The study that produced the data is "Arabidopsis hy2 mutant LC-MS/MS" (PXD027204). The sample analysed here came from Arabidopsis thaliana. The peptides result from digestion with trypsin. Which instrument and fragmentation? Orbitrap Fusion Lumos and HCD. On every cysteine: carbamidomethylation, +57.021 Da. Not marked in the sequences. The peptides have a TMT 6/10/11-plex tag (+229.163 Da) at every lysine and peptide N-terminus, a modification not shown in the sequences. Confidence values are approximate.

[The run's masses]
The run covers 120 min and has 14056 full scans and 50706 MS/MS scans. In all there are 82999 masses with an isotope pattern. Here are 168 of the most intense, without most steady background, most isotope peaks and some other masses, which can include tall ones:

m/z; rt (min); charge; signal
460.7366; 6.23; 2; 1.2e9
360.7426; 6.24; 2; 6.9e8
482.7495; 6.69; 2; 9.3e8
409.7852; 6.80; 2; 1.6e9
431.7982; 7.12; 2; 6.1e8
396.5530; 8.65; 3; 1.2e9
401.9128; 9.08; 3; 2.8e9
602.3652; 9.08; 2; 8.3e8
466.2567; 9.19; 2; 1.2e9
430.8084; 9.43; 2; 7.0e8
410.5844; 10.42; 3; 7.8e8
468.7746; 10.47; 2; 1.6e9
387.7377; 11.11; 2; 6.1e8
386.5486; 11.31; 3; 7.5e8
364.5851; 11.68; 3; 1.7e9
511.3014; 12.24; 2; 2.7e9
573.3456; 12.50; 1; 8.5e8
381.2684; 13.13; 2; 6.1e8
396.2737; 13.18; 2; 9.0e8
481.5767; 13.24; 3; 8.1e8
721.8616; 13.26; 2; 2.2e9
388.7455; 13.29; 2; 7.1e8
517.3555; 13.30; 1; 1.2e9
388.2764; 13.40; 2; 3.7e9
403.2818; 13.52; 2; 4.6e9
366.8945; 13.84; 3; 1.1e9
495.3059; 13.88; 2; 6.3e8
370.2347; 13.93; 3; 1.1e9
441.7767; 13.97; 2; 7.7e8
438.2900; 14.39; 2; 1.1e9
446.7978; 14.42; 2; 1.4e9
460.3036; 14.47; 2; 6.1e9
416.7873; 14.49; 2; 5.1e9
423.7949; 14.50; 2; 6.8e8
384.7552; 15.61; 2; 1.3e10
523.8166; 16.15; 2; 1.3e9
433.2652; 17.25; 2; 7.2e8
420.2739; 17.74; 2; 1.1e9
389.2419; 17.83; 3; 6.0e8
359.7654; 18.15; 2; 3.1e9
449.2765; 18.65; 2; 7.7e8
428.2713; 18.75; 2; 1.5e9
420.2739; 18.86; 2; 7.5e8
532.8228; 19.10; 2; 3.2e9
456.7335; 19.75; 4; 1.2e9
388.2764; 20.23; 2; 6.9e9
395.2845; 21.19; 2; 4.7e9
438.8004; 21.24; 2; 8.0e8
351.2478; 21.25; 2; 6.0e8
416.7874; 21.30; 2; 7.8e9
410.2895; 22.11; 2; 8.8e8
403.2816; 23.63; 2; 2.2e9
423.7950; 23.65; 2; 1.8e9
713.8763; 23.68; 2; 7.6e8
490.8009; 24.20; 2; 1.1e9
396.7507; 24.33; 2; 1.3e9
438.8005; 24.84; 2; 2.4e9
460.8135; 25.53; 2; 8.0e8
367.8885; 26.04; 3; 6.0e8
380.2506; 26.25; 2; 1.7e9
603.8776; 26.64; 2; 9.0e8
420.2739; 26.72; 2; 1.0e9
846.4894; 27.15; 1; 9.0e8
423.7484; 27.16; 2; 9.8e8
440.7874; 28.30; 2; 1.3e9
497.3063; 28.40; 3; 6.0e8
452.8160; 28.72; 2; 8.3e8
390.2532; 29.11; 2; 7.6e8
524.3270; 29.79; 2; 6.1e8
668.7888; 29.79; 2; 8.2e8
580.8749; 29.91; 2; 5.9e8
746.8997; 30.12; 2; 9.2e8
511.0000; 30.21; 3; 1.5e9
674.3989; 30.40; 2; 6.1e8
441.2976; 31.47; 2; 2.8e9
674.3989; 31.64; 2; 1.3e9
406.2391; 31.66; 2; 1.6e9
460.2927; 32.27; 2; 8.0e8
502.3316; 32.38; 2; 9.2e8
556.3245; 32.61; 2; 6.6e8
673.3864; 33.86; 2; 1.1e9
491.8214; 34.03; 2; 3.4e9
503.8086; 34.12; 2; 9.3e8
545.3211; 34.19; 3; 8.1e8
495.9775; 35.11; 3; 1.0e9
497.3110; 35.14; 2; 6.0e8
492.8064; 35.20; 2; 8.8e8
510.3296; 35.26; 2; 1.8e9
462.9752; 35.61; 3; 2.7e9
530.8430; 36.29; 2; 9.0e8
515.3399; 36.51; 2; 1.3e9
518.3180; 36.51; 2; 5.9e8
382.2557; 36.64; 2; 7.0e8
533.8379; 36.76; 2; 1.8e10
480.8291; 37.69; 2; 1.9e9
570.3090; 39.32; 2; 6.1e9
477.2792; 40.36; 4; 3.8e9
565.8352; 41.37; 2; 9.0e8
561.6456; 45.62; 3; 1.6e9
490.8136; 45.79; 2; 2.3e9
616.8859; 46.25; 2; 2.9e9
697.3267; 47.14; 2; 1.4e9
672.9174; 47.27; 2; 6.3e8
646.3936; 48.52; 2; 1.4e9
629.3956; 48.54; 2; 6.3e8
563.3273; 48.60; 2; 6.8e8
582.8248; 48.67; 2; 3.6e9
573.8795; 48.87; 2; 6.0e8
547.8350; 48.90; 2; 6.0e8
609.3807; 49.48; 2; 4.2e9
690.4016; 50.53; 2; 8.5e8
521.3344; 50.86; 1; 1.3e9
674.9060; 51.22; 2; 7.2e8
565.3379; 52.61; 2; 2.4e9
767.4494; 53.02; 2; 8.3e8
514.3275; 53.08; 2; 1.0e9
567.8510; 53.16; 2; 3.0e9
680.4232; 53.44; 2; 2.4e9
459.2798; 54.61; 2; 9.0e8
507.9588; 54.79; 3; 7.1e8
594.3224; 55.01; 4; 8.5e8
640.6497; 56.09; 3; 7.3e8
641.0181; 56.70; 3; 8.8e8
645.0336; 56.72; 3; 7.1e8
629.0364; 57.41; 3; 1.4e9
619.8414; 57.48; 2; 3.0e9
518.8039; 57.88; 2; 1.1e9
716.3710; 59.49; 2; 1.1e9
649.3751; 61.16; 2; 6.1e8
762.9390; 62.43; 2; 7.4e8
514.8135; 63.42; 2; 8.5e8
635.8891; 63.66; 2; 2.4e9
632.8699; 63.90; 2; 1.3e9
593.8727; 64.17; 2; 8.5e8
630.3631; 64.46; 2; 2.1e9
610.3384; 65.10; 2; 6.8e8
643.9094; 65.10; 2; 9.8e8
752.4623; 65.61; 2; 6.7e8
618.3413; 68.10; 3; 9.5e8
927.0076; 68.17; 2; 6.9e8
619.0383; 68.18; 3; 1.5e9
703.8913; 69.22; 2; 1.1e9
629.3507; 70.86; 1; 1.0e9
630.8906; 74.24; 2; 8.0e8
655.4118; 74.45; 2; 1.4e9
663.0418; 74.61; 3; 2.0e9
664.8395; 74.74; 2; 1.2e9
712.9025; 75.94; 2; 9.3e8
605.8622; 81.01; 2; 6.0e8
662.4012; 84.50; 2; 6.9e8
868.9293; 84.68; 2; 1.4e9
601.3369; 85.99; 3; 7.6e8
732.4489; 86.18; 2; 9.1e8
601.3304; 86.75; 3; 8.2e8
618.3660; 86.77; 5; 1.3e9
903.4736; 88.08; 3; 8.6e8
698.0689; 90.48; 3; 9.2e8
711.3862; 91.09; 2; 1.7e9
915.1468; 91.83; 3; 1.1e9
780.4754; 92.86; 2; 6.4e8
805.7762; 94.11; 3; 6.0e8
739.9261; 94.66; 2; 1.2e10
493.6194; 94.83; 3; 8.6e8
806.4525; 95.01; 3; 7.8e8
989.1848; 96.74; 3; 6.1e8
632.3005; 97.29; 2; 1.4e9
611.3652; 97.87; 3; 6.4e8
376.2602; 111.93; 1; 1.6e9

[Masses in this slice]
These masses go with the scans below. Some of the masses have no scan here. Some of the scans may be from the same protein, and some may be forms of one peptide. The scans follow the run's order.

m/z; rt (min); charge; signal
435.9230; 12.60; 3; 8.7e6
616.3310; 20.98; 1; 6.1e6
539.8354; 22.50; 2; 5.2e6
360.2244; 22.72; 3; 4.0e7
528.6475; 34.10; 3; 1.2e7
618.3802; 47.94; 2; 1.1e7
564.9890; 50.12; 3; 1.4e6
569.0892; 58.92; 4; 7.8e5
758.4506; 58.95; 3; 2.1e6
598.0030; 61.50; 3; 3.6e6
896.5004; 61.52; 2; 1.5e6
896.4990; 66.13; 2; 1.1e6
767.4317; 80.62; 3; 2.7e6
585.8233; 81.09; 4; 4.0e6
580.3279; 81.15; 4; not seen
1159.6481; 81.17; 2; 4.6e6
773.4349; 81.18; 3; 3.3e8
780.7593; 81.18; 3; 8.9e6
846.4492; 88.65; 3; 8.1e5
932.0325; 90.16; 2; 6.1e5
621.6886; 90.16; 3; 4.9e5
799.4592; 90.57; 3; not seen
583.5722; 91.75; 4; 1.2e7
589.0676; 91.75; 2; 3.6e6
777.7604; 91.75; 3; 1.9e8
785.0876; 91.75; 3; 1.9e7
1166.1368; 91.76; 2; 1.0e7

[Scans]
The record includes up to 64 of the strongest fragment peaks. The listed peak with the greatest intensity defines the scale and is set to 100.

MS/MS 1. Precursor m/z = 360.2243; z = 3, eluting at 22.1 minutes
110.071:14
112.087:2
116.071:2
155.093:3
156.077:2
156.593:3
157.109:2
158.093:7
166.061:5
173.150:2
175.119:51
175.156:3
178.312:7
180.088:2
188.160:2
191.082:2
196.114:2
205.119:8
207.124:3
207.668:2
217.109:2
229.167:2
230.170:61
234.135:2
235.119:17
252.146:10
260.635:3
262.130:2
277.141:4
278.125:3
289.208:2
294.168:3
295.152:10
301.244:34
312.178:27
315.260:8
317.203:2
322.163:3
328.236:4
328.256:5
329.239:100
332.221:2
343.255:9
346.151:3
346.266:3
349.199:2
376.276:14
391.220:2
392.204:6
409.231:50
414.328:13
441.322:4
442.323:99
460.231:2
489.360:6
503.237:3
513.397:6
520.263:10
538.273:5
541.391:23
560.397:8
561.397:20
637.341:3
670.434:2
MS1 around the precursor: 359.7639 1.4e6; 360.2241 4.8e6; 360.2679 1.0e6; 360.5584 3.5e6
Interpretation: VIVEPHR
Match confidence: very high
Other possibilities: none
Source protein: rRNA 2'-O-methyltransferase fibrillarin 2 (FIB2, Q94AH9) (or a close relative)
Ion assignments: 329.24 b1, 442.32 b2, 230.17 cleaved tag, 175.12 y1, 409.23 y3, 301.24 a1, 312.18 y2, 541.39 b3, 235.12 internal PH, 110.07 immonium H, 414.33 a2, 295.15 y2-NH3, 520.26 y4-H2O, 205.12 y3²⁺, 158.09 y1-NH3, 392.20 y3-NH3, 513.40 a3, 538.27 y4, 260.64 y4-H2O²⁺, 207.12 internal PH-CO, 156.59 y2²⁺, 294.17 y2-H2O, 637.34 y5, 112.09 immonium R-NH3, 157.11 y1-H2O, 670.43 b4, 391.22 y3-H2O

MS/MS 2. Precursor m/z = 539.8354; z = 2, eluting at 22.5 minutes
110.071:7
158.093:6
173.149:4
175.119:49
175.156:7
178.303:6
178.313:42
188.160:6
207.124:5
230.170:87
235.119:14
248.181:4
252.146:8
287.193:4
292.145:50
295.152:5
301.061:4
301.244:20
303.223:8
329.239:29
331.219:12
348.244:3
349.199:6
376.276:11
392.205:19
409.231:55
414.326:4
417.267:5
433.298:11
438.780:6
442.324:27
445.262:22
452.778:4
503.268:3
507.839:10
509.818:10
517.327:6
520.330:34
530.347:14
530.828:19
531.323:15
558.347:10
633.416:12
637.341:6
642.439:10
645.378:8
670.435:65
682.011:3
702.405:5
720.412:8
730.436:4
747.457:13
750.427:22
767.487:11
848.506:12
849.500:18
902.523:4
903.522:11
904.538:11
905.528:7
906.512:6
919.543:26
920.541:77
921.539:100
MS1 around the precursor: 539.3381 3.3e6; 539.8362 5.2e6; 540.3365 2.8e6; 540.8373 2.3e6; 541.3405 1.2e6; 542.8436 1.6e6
Same neutral mass as scan 1, at another charge and at about the same time. Shared peaks include that scan's b1, b2, b4, y1, y3 and y5.
Interpretation: VIVEPHR
Match confidence: high
Other possibilities: none
Source protein: rRNA 2'-O-methyltransferase fibrillarin 2 (FIB2, Q94AH9) (or a close relative)
Ion assignments: 230.17 cleaved tag, 670.44 b4, 409.23 y3, 175.12 y1, 329.24 b1, 442.32 b2, 750.43 y6, 301.24 a1, 392.21 y3-NH3, 530.83 precursor-H2O²⁺, 531.32 precursor-NH3²⁺, 904.54 b6, 767.49 b5, 642.44 a4, 110.07 immonium H, 158.09 y1-NH3, 637.34 y5, 295.15 y2-NH3, 414.33 a2, 452.78 b6²⁺

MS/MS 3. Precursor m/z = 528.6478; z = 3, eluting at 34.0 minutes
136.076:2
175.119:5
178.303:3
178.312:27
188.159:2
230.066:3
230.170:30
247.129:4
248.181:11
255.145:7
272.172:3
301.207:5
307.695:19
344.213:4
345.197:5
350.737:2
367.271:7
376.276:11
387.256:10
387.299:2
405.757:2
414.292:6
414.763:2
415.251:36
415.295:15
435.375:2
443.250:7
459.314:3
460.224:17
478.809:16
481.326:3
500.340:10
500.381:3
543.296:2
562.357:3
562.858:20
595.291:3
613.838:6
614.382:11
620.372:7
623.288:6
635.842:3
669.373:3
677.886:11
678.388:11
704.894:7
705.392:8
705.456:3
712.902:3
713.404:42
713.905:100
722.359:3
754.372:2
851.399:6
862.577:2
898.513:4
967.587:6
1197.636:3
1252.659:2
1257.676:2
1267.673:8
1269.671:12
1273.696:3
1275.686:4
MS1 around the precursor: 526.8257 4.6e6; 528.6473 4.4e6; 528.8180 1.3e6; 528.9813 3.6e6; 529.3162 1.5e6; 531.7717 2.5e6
Interpretation: DDYLKDK
Match confidence: low
Other possibilities: DDYLDKK - very low
The order of two neighbouring residues is in doubt.
Source protein: Cellulose synthase (AT9943_LOCUS17311, A0A7G2F7Q9), if the peptide is right
Ion assignments, taking the likeliest candidate: 230.17 cleaved tag, 562.86 y5²⁺, 460.22 b2, 376.28 y1, 620.37 y6²⁺, 623.29 b3, 345.20 b1, 481.33 y4²⁺, 595.29 a3, 136.08 immonium Y

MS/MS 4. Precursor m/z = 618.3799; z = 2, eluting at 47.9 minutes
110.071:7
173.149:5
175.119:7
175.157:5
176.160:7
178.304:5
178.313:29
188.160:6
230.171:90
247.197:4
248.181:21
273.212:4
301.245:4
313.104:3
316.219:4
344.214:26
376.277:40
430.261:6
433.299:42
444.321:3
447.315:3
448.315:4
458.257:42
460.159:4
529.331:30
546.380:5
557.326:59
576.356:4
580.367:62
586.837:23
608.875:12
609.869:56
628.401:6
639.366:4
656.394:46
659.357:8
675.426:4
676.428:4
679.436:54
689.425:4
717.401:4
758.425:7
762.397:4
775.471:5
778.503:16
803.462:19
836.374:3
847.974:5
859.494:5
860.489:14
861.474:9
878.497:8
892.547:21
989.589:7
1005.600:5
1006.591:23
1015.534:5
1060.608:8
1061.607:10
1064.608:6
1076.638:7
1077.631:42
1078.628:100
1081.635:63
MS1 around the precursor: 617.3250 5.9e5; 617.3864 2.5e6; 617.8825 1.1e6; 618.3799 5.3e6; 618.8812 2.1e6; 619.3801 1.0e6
Interpretation: NNVVFGK
Match confidence: very high
Other possibilities: none
Source protein: Cellulose synthase (AT9943_LOCUS17311, A0A7G2F7Q9)
Ion assignments: 230.17 cleaved tag, 580.37 y3, 557.33 b3, 609.87 precursor-NH3²⁺, 679.44 y4, 656.39 b4, 458.26 b2, 433.30 y2, 376.28 y1, 529.33 a3, 344.21 b1, 892.55 y6, 803.46 b5, 778.50 y5, 860.49 b6, 430.26 a2, 628.40 a4, 775.47 a5, 316.22 a1, 639.37 b4-NH3
Further peaks fit a co-eluting peptide: FNAEAVK, 2+, precursor 618.88. Ions: 546.38 y3, 675.43 y4, 762.40 b5, 861.47 b6

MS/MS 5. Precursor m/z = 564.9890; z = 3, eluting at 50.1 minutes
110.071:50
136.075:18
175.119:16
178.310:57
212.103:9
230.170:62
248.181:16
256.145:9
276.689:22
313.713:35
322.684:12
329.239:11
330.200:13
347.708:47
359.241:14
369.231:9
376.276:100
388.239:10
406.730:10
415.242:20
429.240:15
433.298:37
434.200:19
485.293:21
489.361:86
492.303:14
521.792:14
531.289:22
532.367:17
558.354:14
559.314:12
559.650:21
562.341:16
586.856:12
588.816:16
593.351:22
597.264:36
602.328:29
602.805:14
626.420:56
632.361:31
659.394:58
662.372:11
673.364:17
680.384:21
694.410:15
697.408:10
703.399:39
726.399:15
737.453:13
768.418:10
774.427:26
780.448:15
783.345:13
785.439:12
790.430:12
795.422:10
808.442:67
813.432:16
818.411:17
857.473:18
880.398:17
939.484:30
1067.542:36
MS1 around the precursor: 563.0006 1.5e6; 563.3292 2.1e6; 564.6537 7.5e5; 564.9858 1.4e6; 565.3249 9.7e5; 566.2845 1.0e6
Interpretation: VYTSQMQHLK
Match confidence: very high
Other possibilities: none
Source protein: Kinesin-like protein KIN-14B (KIN14B, Q9FKP4)
Ion assignments: 376.28 y1, 489.36 y2, 808.44 b5, 230.17 cleaved tag, 626.42 y3, 110.07 immonium H, 1067.54 b7, 313.71 y3²⁺, 939.48 b6, 593.35 b3, 559.65 precursor-NH3³⁺ iso1, 680.38 b4, 136.08 immonium Y, 780.45 a5, 602.81 b8²⁺, 492.30 b2, 737.45 y4-NH3, 559.31 precursor-NH3³⁺, 790.43 b5-H2O, 329.24 b1, 662.37 b4-H2O, 369.23 y4-NH3²⁺

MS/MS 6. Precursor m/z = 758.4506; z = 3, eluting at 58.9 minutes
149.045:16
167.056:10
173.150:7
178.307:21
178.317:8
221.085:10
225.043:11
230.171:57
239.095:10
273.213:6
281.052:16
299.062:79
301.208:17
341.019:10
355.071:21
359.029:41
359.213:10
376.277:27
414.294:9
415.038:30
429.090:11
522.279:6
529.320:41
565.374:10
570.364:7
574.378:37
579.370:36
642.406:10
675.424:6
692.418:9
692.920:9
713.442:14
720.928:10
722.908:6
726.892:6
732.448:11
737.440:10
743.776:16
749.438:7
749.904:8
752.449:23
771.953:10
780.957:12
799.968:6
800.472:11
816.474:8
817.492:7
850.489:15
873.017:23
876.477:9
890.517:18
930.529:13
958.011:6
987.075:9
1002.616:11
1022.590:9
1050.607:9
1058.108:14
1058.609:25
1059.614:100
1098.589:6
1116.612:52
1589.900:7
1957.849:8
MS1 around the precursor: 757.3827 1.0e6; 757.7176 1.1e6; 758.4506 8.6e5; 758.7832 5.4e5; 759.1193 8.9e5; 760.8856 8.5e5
Interpretation: ALDLASKPEGTGTPTK
Match confidence: very high
Other possibilities: none
Source protein: Uncharacterized protein At2g37660, chloroplastic (At2g37660, O80934)
Ion assignments: 230.17 cleaved tag, 1116.61 y9, 529.32 b3, 574.38 y3, 579.37 b7²⁺, 376.28 y1, 752.45 precursor-H2O³⁺, 873.02 y13²⁺, 890.52 y7, 301.21 b1, 850.49 b13²⁺, 713.44 b5, 930.53 y14²⁺, 780.96 y11²⁺, 732.45 y5, 800.47 b6, 720.93 b10²⁺, 737.44 y10²⁺, 771.95 y11-H2O²⁺, 642.41 b4, 692.92 b9²⁺ iso1, 414.29 b2, 987.08 y15²⁺, 692.42 b9²⁺, 816.47 y12²⁺, 570.36 b7-H2O²⁺, 675.42 y4, 799.97 b12²⁺, 273.21 a1

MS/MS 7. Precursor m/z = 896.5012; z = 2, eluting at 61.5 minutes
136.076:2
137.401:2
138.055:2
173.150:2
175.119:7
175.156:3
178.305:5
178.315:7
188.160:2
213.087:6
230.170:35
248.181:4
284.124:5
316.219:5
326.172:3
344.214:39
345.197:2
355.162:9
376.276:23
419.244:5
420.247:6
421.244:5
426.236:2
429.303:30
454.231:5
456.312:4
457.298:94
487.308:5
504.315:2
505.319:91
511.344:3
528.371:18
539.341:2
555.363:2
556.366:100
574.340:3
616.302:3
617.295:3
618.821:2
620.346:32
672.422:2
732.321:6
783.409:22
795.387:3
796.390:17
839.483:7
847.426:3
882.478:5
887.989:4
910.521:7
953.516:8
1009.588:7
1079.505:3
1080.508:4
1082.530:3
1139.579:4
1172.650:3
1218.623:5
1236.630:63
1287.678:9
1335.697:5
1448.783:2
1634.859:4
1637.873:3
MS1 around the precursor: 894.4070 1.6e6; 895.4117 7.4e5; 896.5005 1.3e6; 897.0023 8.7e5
Interpretation: NLVPGEAVYN[+0.9840]EK
Match confidence: very high
Other possibilities: none
Source protein: rRNA 2'-O-methyltransferase fibrillarin 2 (FIB2, Q94AH9) (or a close relative)
Ion assignments: 556.37 b3, 457.30 b2, 505.32 y2, 1236.63 y9, 344.21 b1, 230.17 cleaved tag, 620.35 y3, 429.30 a2, 376.28 y1, 783.41 y4, 528.37 a3, 355.16 internal PGEA, 1287.68 b10, 953.52 y6, 839.48 b6, 1009.59 b8, 910.52 b7, 882.48 y5, 1218.62 y9-H2O, 454.23 internal PGEAV, 1335.70 y10, 316.22 a1, 284.12 internal PGE, 487.31 y2-H2O, 887.99 precursor-NH3²⁺, 1139.58 y8, 617.30 internal PGEAVY, 1172.65 b9, 539.34 b3-NH3, 618.82 y9²⁺, 1448.78 y11, 136.08 immonium Y

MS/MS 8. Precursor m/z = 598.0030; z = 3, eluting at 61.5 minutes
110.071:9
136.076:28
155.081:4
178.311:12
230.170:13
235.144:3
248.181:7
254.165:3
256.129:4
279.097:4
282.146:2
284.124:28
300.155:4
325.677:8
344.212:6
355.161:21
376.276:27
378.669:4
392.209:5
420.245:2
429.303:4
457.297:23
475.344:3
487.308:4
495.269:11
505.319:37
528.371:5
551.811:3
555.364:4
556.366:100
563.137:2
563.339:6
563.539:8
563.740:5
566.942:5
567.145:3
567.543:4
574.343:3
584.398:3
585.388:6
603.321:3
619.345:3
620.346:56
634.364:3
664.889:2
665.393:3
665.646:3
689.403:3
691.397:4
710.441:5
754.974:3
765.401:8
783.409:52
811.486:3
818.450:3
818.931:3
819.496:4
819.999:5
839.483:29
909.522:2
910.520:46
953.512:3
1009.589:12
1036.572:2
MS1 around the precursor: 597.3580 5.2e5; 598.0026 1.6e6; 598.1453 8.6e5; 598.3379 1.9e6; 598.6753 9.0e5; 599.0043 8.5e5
The same neutral mass as scan 7, in a different charge state and at about the same time. Shared peaks include scan 7's b6, b7, b8, y1, y2, y3, y4 and y6.
Interpretation: NLVPGEAVYN[+0.9840]EK
Match confidence: very high
Other possibilities: none
Source protein: rRNA 2'-O-methyltransferase fibrillarin 2 (FIB2, Q94AH9) (or a close relative)
Ion assignments: 556.37 b3, 620.35 y3, 783.41 y4, 910.52 b7, 505.32 y2, 839.48 b6, 284.12 internal PGE, 136.08 immonium Y, 376.28 y1, 457.30 b2, 355.16 internal PGEA, 230.17 cleaved tag, 1009.59 b8, 765.40 y4-H2O, 344.21 b1, 710.44 b5, 528.37 a3, 392.21 y4²⁺, 155.08 internal PG, 429.30 a2, 300.16 internal EAV, 487.31 y2-H2O, 279.10 internal YN[+0.9840], 603.32 y3-NH3, 953.51 y6, 811.49 a6, 282.15 internal EAV-H2O

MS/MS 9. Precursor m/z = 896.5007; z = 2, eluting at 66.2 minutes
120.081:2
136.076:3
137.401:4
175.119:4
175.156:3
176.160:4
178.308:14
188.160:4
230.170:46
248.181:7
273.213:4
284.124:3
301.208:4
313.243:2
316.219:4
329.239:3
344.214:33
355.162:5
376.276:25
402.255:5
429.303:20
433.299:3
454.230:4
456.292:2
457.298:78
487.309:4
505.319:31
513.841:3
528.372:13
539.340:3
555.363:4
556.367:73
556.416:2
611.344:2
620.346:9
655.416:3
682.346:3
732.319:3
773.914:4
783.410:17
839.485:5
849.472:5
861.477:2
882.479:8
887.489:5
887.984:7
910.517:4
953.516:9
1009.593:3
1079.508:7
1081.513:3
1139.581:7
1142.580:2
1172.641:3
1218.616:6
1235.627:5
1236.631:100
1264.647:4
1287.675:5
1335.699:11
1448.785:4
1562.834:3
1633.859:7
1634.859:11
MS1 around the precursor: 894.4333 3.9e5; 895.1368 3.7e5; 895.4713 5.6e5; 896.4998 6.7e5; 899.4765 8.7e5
The same neutral mass as scan 8, in a different charge state, but 5 min later. Recurring here: scan 8's b6, b7, b8, y1, y2, y3, y4 and y6.
Interpretation: NLVPGEAVYN[+0.9840]EK
Match confidence: very high
Other possibilities: none
Source protein: rRNA 2'-O-methyltransferase fibrillarin 2 (FIB2, Q94AH9) (or a close relative)
Ion assignments: 1236.63 y9, 457.30 b2, 556.37 b3, 230.17 cleaved tag, 344.21 b1, 505.32 y2, 376.28 y1, 429.30 a2, 783.41 y4, 528.37 a3, 1335.70 y10, 620.35 y3, 953.52 y6, 882.48 y5, 1139.58 y8, 887.98 precursor-NH3²⁺, 1218.62 y9-H2O, 355.16 internal PGEA, 1287.68 b10, 839.49 b6, 887.49 precursor-H2O²⁺, 454.23 internal PGEAV, 487.31 y2-H2O, 910.52 b7, 1448.79 y11, 316.22 a1, 1009.59 b8, 539.34 b3-NH3, 284.12 internal PGE, 136.08 immonium Y

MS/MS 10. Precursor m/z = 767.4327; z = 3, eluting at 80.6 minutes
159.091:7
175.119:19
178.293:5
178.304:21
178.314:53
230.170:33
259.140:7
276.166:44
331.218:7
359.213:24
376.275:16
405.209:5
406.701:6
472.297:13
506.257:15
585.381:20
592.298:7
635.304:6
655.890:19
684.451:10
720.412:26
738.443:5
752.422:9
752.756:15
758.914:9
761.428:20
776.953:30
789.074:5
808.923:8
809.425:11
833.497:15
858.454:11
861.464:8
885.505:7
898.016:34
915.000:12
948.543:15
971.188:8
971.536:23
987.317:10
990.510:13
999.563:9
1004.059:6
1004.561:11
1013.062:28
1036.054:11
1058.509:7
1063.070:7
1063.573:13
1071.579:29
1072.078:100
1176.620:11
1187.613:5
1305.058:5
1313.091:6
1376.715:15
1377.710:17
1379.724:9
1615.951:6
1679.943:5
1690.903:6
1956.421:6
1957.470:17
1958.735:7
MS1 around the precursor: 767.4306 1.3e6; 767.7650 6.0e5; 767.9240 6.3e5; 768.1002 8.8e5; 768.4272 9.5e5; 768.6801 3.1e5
Interpretation: ELLVGKDD[-18.0106]ELLETETR
Match confidence: low
Other possibilities: ELLVGKD[-18.0106]DELLETETR - low
The doubt is over which residue is modified.
Source protein: Uncharacterized protein At2g37660, chloroplastic (At2g37660, O80934)
Ion assignments, taking the likeliest candidate: 276.17 y2, 898.02 b12²⁺, 230.17 cleaved tag, 776.95 b10²⁺, 1013.06 b14²⁺, 720.41 b9²⁺, 359.21 b1, 971.54 y15²⁺, 761.43 precursor-H2O³⁺, 585.38 b3, 175.12 y1, 655.89 b8²⁺, 506.26 y4, 833.50 b11²⁺, 948.54 b13²⁺, 472.30 b2, 990.51 y8, 915.00 y14²⁺, 809.43 y12²⁺ iso1, 858.45 y13²⁺, 1004.56 b14-H2O²⁺ iso1, 684.45 b4, 808.92 y12²⁺, 861.46 y7, 331.22 a1, 259.14 y2-NH3, 635.30 y5, 1004.06 b14-H2O²⁺, 405.21 y3

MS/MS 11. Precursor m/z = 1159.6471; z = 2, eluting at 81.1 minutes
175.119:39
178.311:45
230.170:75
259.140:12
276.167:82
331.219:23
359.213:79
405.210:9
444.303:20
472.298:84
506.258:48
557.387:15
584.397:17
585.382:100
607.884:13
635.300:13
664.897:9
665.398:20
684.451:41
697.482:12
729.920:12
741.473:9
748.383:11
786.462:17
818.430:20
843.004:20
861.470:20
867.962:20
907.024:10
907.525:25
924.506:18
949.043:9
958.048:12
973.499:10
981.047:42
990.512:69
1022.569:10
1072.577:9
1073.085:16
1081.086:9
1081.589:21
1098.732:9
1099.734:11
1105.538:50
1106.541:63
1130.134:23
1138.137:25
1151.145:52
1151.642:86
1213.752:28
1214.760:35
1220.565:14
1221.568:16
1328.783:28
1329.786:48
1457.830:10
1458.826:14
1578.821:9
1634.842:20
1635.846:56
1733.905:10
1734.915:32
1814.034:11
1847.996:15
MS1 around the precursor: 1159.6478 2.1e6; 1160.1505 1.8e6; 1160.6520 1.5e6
Interpretation: ELLVGKDDELLETETR
Match confidence: very high
Other possibilities: none
Source protein: Uncharacterized protein At2g37660, chloroplastic (At2g37660, O80934)
Ion assignments: 585.38 b3, 1151.64 precursor-NH3²⁺ iso1, 472.30 b2, 276.17 y2, 359.21 b1, 230.17 cleaved tag, 990.51 y8, 1106.54 y9 iso1, 1151.15 precursor-NH3²⁺, 1105.54 y9, 506.26 y4, 684.45 b4, 175.12 y1, 1214.76 b7 iso1, 1328.78 b8, 1213.75 b7, 331.22 a1, 1634.84 y12, 861.47 y7, 444.30 a2, 1221.57 y10 iso1, 557.39 a3, 1220.57 y10, 1458.83 b9 iso1, 635.30 y5, 259.14 y2-NH3, 1099.73 b6 iso1, 748.38 y6, 1457.83 b9, 1733.91 y13, 907.02 b12²⁺, 1098.73 b6, 741.47 b5, 405.21 y3, 664.90 b8²⁺

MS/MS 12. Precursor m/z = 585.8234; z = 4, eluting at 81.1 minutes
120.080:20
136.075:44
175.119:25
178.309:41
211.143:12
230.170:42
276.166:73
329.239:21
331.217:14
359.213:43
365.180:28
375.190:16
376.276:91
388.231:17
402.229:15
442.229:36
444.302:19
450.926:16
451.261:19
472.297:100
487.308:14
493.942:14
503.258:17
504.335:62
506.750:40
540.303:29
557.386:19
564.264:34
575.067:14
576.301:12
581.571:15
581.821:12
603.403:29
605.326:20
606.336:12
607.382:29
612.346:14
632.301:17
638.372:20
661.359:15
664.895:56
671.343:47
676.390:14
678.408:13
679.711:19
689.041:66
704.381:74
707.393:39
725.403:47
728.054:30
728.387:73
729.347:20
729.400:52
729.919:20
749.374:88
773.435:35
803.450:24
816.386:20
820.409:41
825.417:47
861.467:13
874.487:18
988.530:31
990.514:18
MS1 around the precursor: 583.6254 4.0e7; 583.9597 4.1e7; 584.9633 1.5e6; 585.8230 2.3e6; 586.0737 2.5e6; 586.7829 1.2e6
Interpretation: ELLVGKDDELLETETR + a sodium ion in place of a proton (+21.982 Da) (site open)
Match confidence: low
Other possibilities: none
Source protein: Uncharacterized protein At2g37660, chloroplastic (At2g37660, O80934), if the peptide is right
Ion assignments: 472.30 b2, 276.17 y2, 664.90 b8²⁺, 359.21 b1, 230.17 cleaved tag, 820.41 y12-NH3²⁺, 506.75 y8²⁺, 564.26 y9²⁺, 607.38 b7²⁺, 175.12 y1, 557.39 a3, 444.30 a2, 581.57 precursor-NH3⁴⁺, 661.36 y15³⁺, 331.22 a1, 861.47 y7, 581.82 precursor-NH3⁴⁺ iso1

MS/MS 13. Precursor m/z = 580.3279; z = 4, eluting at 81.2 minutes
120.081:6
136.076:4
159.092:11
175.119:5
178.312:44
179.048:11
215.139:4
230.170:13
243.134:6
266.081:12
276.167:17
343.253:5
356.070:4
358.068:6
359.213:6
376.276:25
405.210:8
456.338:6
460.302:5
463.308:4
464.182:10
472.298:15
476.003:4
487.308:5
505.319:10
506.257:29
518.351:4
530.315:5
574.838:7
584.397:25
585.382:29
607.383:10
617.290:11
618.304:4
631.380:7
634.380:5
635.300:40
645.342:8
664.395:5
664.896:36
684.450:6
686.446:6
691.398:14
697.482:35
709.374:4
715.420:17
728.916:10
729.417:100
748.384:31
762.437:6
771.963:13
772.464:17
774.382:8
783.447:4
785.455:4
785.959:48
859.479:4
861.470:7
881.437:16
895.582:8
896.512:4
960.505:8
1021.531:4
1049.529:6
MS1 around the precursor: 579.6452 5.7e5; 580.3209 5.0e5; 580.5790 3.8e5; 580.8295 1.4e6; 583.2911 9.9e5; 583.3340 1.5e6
The same neutral mass as scan 11, at another charge and at about the same time. Recurring here: scan 11's b8²⁺, y1, y2, y3, y4, y5, y6 and y7.
Interpretation: ELLVGKDDELLETETR
Match confidence: very high
Other possibilities: none
Source protein: Uncharacterized protein At2g37660, chloroplastic (At2g37660, O80934)
Ion assignments: 729.42 b9²⁺, 785.96 b10²⁺, 635.30 y5, 664.90 b8²⁺, 748.38 y6, 585.38 b3, 506.26 y4, 276.17 y2, 472.30 b2, 230.17 cleaved tag, 617.29 y5-H2O, 607.38 b7²⁺, 645.34 internal GKDD, 405.21 y3, 861.47 y7, 243.13 internal EL, 359.21 b1, 684.45 b4, 175.12 y1, 530.32 internal GKD, 215.14 internal EL-CO

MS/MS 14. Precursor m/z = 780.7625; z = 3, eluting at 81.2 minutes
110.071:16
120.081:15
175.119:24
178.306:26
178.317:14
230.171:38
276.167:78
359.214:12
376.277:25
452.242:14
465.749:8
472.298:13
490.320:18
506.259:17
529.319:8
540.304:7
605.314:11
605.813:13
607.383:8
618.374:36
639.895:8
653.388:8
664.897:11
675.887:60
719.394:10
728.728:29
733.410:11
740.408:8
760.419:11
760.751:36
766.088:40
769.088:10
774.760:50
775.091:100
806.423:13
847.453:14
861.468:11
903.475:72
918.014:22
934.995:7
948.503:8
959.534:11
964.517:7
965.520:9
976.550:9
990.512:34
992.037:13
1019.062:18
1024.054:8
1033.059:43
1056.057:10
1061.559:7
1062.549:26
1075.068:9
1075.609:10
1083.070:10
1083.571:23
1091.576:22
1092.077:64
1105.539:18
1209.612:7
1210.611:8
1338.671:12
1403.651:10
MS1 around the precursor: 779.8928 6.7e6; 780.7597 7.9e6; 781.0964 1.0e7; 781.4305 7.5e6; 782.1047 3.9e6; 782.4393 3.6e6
Interpretation: not identified

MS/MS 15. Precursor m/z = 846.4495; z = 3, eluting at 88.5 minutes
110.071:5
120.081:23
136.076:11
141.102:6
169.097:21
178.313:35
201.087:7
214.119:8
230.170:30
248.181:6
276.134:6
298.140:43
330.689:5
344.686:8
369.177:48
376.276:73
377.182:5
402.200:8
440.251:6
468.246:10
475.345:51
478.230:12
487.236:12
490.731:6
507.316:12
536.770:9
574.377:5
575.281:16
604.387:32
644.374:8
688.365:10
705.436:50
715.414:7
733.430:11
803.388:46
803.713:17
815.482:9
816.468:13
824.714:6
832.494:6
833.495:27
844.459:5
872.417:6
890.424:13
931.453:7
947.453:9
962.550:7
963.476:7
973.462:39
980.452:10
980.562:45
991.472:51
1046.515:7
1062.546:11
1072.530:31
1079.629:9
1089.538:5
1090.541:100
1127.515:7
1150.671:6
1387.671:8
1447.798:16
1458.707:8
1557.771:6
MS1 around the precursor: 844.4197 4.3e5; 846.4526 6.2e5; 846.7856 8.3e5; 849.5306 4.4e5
Interpretation: ANCIDSTVPAEAVFQTEVK
Match confidence: very high
Other possibilities: none
Source protein: rRNA 2'-O-methyltransferase fibrillarin 2 (FIB2, Q94AH9)
Ion assignments: 1090.54 b8, 376.28 y1, 475.35 y2, 991.47 b7, 705.44 y4, 369.18 internal PAEA, 803.39 b5, 980.56 y6, 298.14 internal PAE, 973.46 b7-H2O, 604.39 y3, 1072.53 b8-H2O, 230.17 cleaved tag, 833.50 y5, 120.08 immonium F, 169.10 internal PA, 575.28 b3, 1447.80 y11, 816.47 y5-NH3, 890.42 b6, 1062.55 a8, 468.25 internal PAEAV, 688.37 b4, 1079.63 y7, 815.48 y5-H2O, 1387.67 b11, 1458.71 b12, 962.55 y6-H2O, 963.48 a7, 201.09 internal AE, 276.13 internal FQ, 872.42 b6-H2O, 1557.77 b13, 1150.67 y8, 141.10 internal PA-CO, 377.18 internal FQT

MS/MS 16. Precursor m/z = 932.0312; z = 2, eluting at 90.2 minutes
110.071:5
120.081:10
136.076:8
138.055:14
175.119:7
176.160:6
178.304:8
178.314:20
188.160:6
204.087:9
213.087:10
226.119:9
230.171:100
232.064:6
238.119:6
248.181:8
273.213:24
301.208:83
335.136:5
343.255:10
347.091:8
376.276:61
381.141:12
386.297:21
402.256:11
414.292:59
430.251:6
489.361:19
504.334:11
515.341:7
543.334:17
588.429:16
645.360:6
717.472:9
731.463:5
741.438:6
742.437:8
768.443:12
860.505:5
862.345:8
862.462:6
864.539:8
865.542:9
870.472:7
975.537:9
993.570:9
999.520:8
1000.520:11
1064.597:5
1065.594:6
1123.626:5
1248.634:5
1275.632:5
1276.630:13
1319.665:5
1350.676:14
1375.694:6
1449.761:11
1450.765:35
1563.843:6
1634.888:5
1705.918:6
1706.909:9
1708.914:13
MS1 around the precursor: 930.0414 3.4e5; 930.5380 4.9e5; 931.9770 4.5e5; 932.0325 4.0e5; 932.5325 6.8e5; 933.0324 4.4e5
Interpretation: ALPTEEEFEVLK
Match confidence: very high
Other possibilities: none
Source protein: Uncharacterized zinc finger CCHC domain-containing protein At4g19190 (At4g19190, Q8VZ67)
Ion assignments: 230.17 cleaved tag, 301.21 b1, 376.28 y1, 414.29 b2, 273.21 a1, 386.30 a2, 489.36 y2, 588.43 y3, 1449.76 y10, 120.08 immonium F, 717.47 y4, 864.54 y5, 999.52 b7, 870.47 b6, 741.44 b5, 1275.63 b9

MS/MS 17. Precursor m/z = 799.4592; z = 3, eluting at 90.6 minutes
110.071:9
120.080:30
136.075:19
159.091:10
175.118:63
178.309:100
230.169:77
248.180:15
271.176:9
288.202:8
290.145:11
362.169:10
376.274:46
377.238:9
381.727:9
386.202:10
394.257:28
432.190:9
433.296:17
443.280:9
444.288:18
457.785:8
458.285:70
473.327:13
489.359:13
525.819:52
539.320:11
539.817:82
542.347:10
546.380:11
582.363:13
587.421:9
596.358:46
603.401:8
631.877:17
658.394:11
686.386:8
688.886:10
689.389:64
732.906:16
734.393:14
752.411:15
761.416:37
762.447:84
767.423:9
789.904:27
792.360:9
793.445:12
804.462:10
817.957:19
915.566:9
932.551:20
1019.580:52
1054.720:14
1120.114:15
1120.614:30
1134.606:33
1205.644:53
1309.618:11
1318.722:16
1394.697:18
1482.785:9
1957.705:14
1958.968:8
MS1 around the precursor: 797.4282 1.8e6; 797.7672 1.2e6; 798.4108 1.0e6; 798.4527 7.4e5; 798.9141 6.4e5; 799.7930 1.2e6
Interpretation: KAEQYLADSGIPYTIIR
Match confidence: very high
Other possibilities: none
Source protein: Uncharacterized protein At2g37660, chloroplastic (At2g37660, O80934)
Ion assignments: 762.45 y6, 539.82 b5²⁺, 230.17 cleaved tag, 458.29 b4²⁺, 689.39 b8²⁺, 175.12 y1, 1205.64 y11, 1019.58 y9, 596.36 b6²⁺, 761.42 b10²⁺, 1134.61 y10, 394.26 b3²⁺, 932.55 y8, 817.96 b11²⁺, 136.08 immonium Y, 631.88 b7²⁺, 732.91 b9²⁺, 1318.72 y12, 752.41 b10-H2O²⁺, 793.45 precursor-H2O³⁺, 362.17 internal PYT, 915.57 b4, 381.73 y6²⁺, 587.42 b1, 271.18 y2-NH3, 288.20 y2

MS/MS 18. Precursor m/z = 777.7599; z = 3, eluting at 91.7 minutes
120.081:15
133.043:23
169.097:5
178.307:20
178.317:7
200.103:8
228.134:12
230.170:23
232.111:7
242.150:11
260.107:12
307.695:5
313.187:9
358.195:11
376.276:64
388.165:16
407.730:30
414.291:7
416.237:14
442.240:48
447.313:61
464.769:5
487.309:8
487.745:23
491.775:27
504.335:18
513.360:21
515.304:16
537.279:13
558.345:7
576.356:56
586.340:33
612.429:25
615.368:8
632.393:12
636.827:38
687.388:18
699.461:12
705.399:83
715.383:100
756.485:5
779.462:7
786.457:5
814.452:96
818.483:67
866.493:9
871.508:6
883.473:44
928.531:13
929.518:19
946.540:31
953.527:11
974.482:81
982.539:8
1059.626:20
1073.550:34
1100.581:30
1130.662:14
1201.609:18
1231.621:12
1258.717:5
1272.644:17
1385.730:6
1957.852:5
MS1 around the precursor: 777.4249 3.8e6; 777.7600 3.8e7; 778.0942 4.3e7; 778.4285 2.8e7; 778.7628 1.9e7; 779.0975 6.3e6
Interpretation: ADVAEVCVQALQLEEAK
Match confidence: very high
Other possibilities: none
Source protein: Uncharacterized protein At2g37660, chloroplastic (At2g37660, O80934)
Ion assignments: 715.38 b5, 814.45 b6, 705.40 y4, 974.48 b7, 818.48 y5, 376.28 y1, 447.31 y2, 576.36 y3, 1073.55 b8, 586.34 b4, 946.54 y6, 230.17 cleaved tag, 133.04 immonium C(cam), 1059.63 y7, 929.52 y6-NH3, 687.39 y4-H2O, 1201.61 b9, 1272.64 b10, 515.30 b3, 388.17 internal CVQ, 416.24 b2, 1130.66 y8, 928.53 y6-H2O, 228.13 internal VQ, 260.11 internal VC, 242.15 internal LQ, 313.19 internal QAL, 487.31 a3, 200.10 internal QA, 232.11 internal VC-CO, 558.35 y3-H2O, 1385.73 b11, 786.46 a6, 464.77 y6-H2O²⁺, 1258.72 y9

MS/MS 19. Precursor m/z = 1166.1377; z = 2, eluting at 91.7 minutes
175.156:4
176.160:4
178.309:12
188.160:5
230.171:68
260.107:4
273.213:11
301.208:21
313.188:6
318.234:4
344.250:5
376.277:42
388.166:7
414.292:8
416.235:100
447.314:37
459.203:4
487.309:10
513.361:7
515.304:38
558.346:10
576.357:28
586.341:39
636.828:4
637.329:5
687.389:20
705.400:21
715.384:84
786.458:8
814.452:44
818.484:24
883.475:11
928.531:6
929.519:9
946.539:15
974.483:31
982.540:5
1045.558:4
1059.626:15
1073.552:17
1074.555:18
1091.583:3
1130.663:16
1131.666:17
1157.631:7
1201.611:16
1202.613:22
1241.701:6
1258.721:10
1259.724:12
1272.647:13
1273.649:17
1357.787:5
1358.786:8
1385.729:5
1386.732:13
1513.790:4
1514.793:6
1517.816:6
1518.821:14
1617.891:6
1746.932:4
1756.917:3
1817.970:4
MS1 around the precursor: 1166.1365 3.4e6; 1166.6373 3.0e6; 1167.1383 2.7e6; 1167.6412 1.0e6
Same neutral mass as scan 18, in a different charge state and at about the same time. Shared peaks include that scan's y2, y3, y4, y5, y6, y7, y8 and y9.
Interpretation: ADVAEVCVQALQLEEAK
Match confidence: very high
Other possibilities: none
Source protein: Uncharacterized protein At2g37660, chloroplastic (At2g37660, O80934)
Ion assignments: 416.24 b2, 715.38 b5, 230.17 cleaved tag, 814.45 b6, 376.28 y1, 586.34 b4, 515.30 b3, 447.31 y2, 974.48 b7, 576.36 y3, 818.48 y5, 1202.61 b9 iso1, 301.21 b1, 705.40 y4, 687.39 y4-H2O, 1074.56 b8 iso1, 1273.65 b10 iso1, 1131.67 y8 iso1, 1073.55 b8, 1201.61 b9, 1130.66 y8, 1059.63 y7, 946.54 y6, 1272.65 b10, 1259.72 y9 iso1, 273.21 a1, 1258.72 y9, 558.35 y3-H2O, 487.31 a3, 929.52 y6-NH3, 1358.79 y10 iso1, 786.46 a6, 388.17 internal CVQ, 1157.63 precursor-NH3²⁺, 1241.70 y9-NH3, 313.19 internal QAL, 1517.82 y11, 928.53 y6-H2O, 1514.79 b12 iso1, 1385.73 b11, 1357.79 y10, 1513.79 b12, 1045.56 a8, 260.11 internal VC, 459.20 internal CVQA

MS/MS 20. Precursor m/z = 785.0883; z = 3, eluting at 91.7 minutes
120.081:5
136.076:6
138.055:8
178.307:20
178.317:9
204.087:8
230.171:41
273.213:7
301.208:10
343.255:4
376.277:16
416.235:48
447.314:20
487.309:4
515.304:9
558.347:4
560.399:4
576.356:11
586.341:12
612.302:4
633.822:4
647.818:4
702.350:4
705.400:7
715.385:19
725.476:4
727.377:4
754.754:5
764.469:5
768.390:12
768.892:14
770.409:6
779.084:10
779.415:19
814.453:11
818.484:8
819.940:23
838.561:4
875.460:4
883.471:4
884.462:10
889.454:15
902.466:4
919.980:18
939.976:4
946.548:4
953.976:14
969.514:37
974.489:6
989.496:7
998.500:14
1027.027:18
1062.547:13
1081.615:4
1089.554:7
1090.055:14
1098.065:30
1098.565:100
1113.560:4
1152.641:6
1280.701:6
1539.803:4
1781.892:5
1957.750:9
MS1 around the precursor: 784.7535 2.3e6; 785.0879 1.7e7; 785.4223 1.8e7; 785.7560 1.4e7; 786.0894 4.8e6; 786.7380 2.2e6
Interpretation: unknown

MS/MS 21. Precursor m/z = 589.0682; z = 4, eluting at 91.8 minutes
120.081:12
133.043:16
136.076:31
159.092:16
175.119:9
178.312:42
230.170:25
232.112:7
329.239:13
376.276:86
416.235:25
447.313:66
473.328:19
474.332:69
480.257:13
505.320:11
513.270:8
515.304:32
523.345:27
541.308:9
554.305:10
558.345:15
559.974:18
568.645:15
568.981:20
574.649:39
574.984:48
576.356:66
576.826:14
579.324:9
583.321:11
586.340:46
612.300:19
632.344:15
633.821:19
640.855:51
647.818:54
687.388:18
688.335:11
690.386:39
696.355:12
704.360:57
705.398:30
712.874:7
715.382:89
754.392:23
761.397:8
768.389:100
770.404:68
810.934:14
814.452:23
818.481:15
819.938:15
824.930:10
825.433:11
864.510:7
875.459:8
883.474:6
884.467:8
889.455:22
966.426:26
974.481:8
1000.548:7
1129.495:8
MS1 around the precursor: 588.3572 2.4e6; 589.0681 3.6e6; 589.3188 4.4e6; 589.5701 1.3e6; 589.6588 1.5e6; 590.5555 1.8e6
Interpretation: no peptide assigned

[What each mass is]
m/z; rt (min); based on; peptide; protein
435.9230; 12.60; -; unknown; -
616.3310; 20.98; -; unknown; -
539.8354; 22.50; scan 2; VIVEPHR; FIB2 (or a close relative)
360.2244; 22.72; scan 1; VIVEPHR; FIB2 (or a close relative)
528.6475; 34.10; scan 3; DDYLKDK (only a guess); Cellulose synthase (A0A7G2F7Q9), if the peptide is right
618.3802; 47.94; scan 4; NNVVFGK; Cellulose synthase (A0A7G2F7Q9)
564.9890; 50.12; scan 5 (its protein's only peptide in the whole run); VYTSQMQHLK; KIN14B (rests on one peptide)
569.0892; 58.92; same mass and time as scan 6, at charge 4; ALDLASKPEGTGTPTK; At2g37660
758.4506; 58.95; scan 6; ALDLASKPEGTGTPTK; At2g37660
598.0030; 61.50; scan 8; NLVPGEAVYN[+0.9840]EK; FIB2 (or a close relative)
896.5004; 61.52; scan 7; NLVPGEAVYN[+0.9840]EK; FIB2 (or a close relative)
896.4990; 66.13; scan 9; NLVPGEAVYN[+0.9840]EK; FIB2 (or a close relative)
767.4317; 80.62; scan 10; ELLVGKDD[-18.0106]ELLETETR (site uncertain); At2g37660
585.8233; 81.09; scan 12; ELLVGKDDELLETETR with a sodium ion in place of a proton (+21.982 Da) (unlocalised) (only a guess); At2g37660, if the peptide is right
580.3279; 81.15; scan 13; ELLVGKDDELLETETR; At2g37660
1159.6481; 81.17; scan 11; ELLVGKDDELLETETR; At2g37660
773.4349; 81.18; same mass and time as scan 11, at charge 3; ELLVGKDDELLETETR; At2g37660
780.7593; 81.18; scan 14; unknown; -
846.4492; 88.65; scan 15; ANCIDSTVPAEAVFQTEVK; FIB2
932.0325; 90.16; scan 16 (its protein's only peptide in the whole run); ALPTEEEFEVLK; At4g19190 (rests on one peptide)
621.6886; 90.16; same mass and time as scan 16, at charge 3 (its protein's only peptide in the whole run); ALPTEEEFEVLK; At4g19190 (rests on one peptide)
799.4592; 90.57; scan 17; KAEQYLADSGIPYTIIR; At2g37660
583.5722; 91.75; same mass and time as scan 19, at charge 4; ADVAEVCVQALQLEEAK; At2g37660
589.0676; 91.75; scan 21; unknown; -
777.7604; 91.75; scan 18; ADVAEVCVQALQLEEAK; At2g37660
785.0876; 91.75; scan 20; unknown; -
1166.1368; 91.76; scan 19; ADVAEVCVQALQLEEAK; At2g37660

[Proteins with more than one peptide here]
- Scans 1, 2, 7, 8, 9 and 15: 3 peptides of rRNA 2'-O-methyltransferase fibrillarin 2 (FIB2, Q94AH9). These scans cover residues 80-86, 104-115 and 261-279 of its 320 residues. 2 of the peptides could also come from a close relative.
- Scans 6, 10, 11, 13, 17, 18 and 19: 4 peptides of Uncharacterized protein At2g37660, chloroplastic (At2g37660, O80934). These scans cover residues 229-245, 258-273, 278-294 and 297-312 of its 325 residues. Scan 12 may belong here too.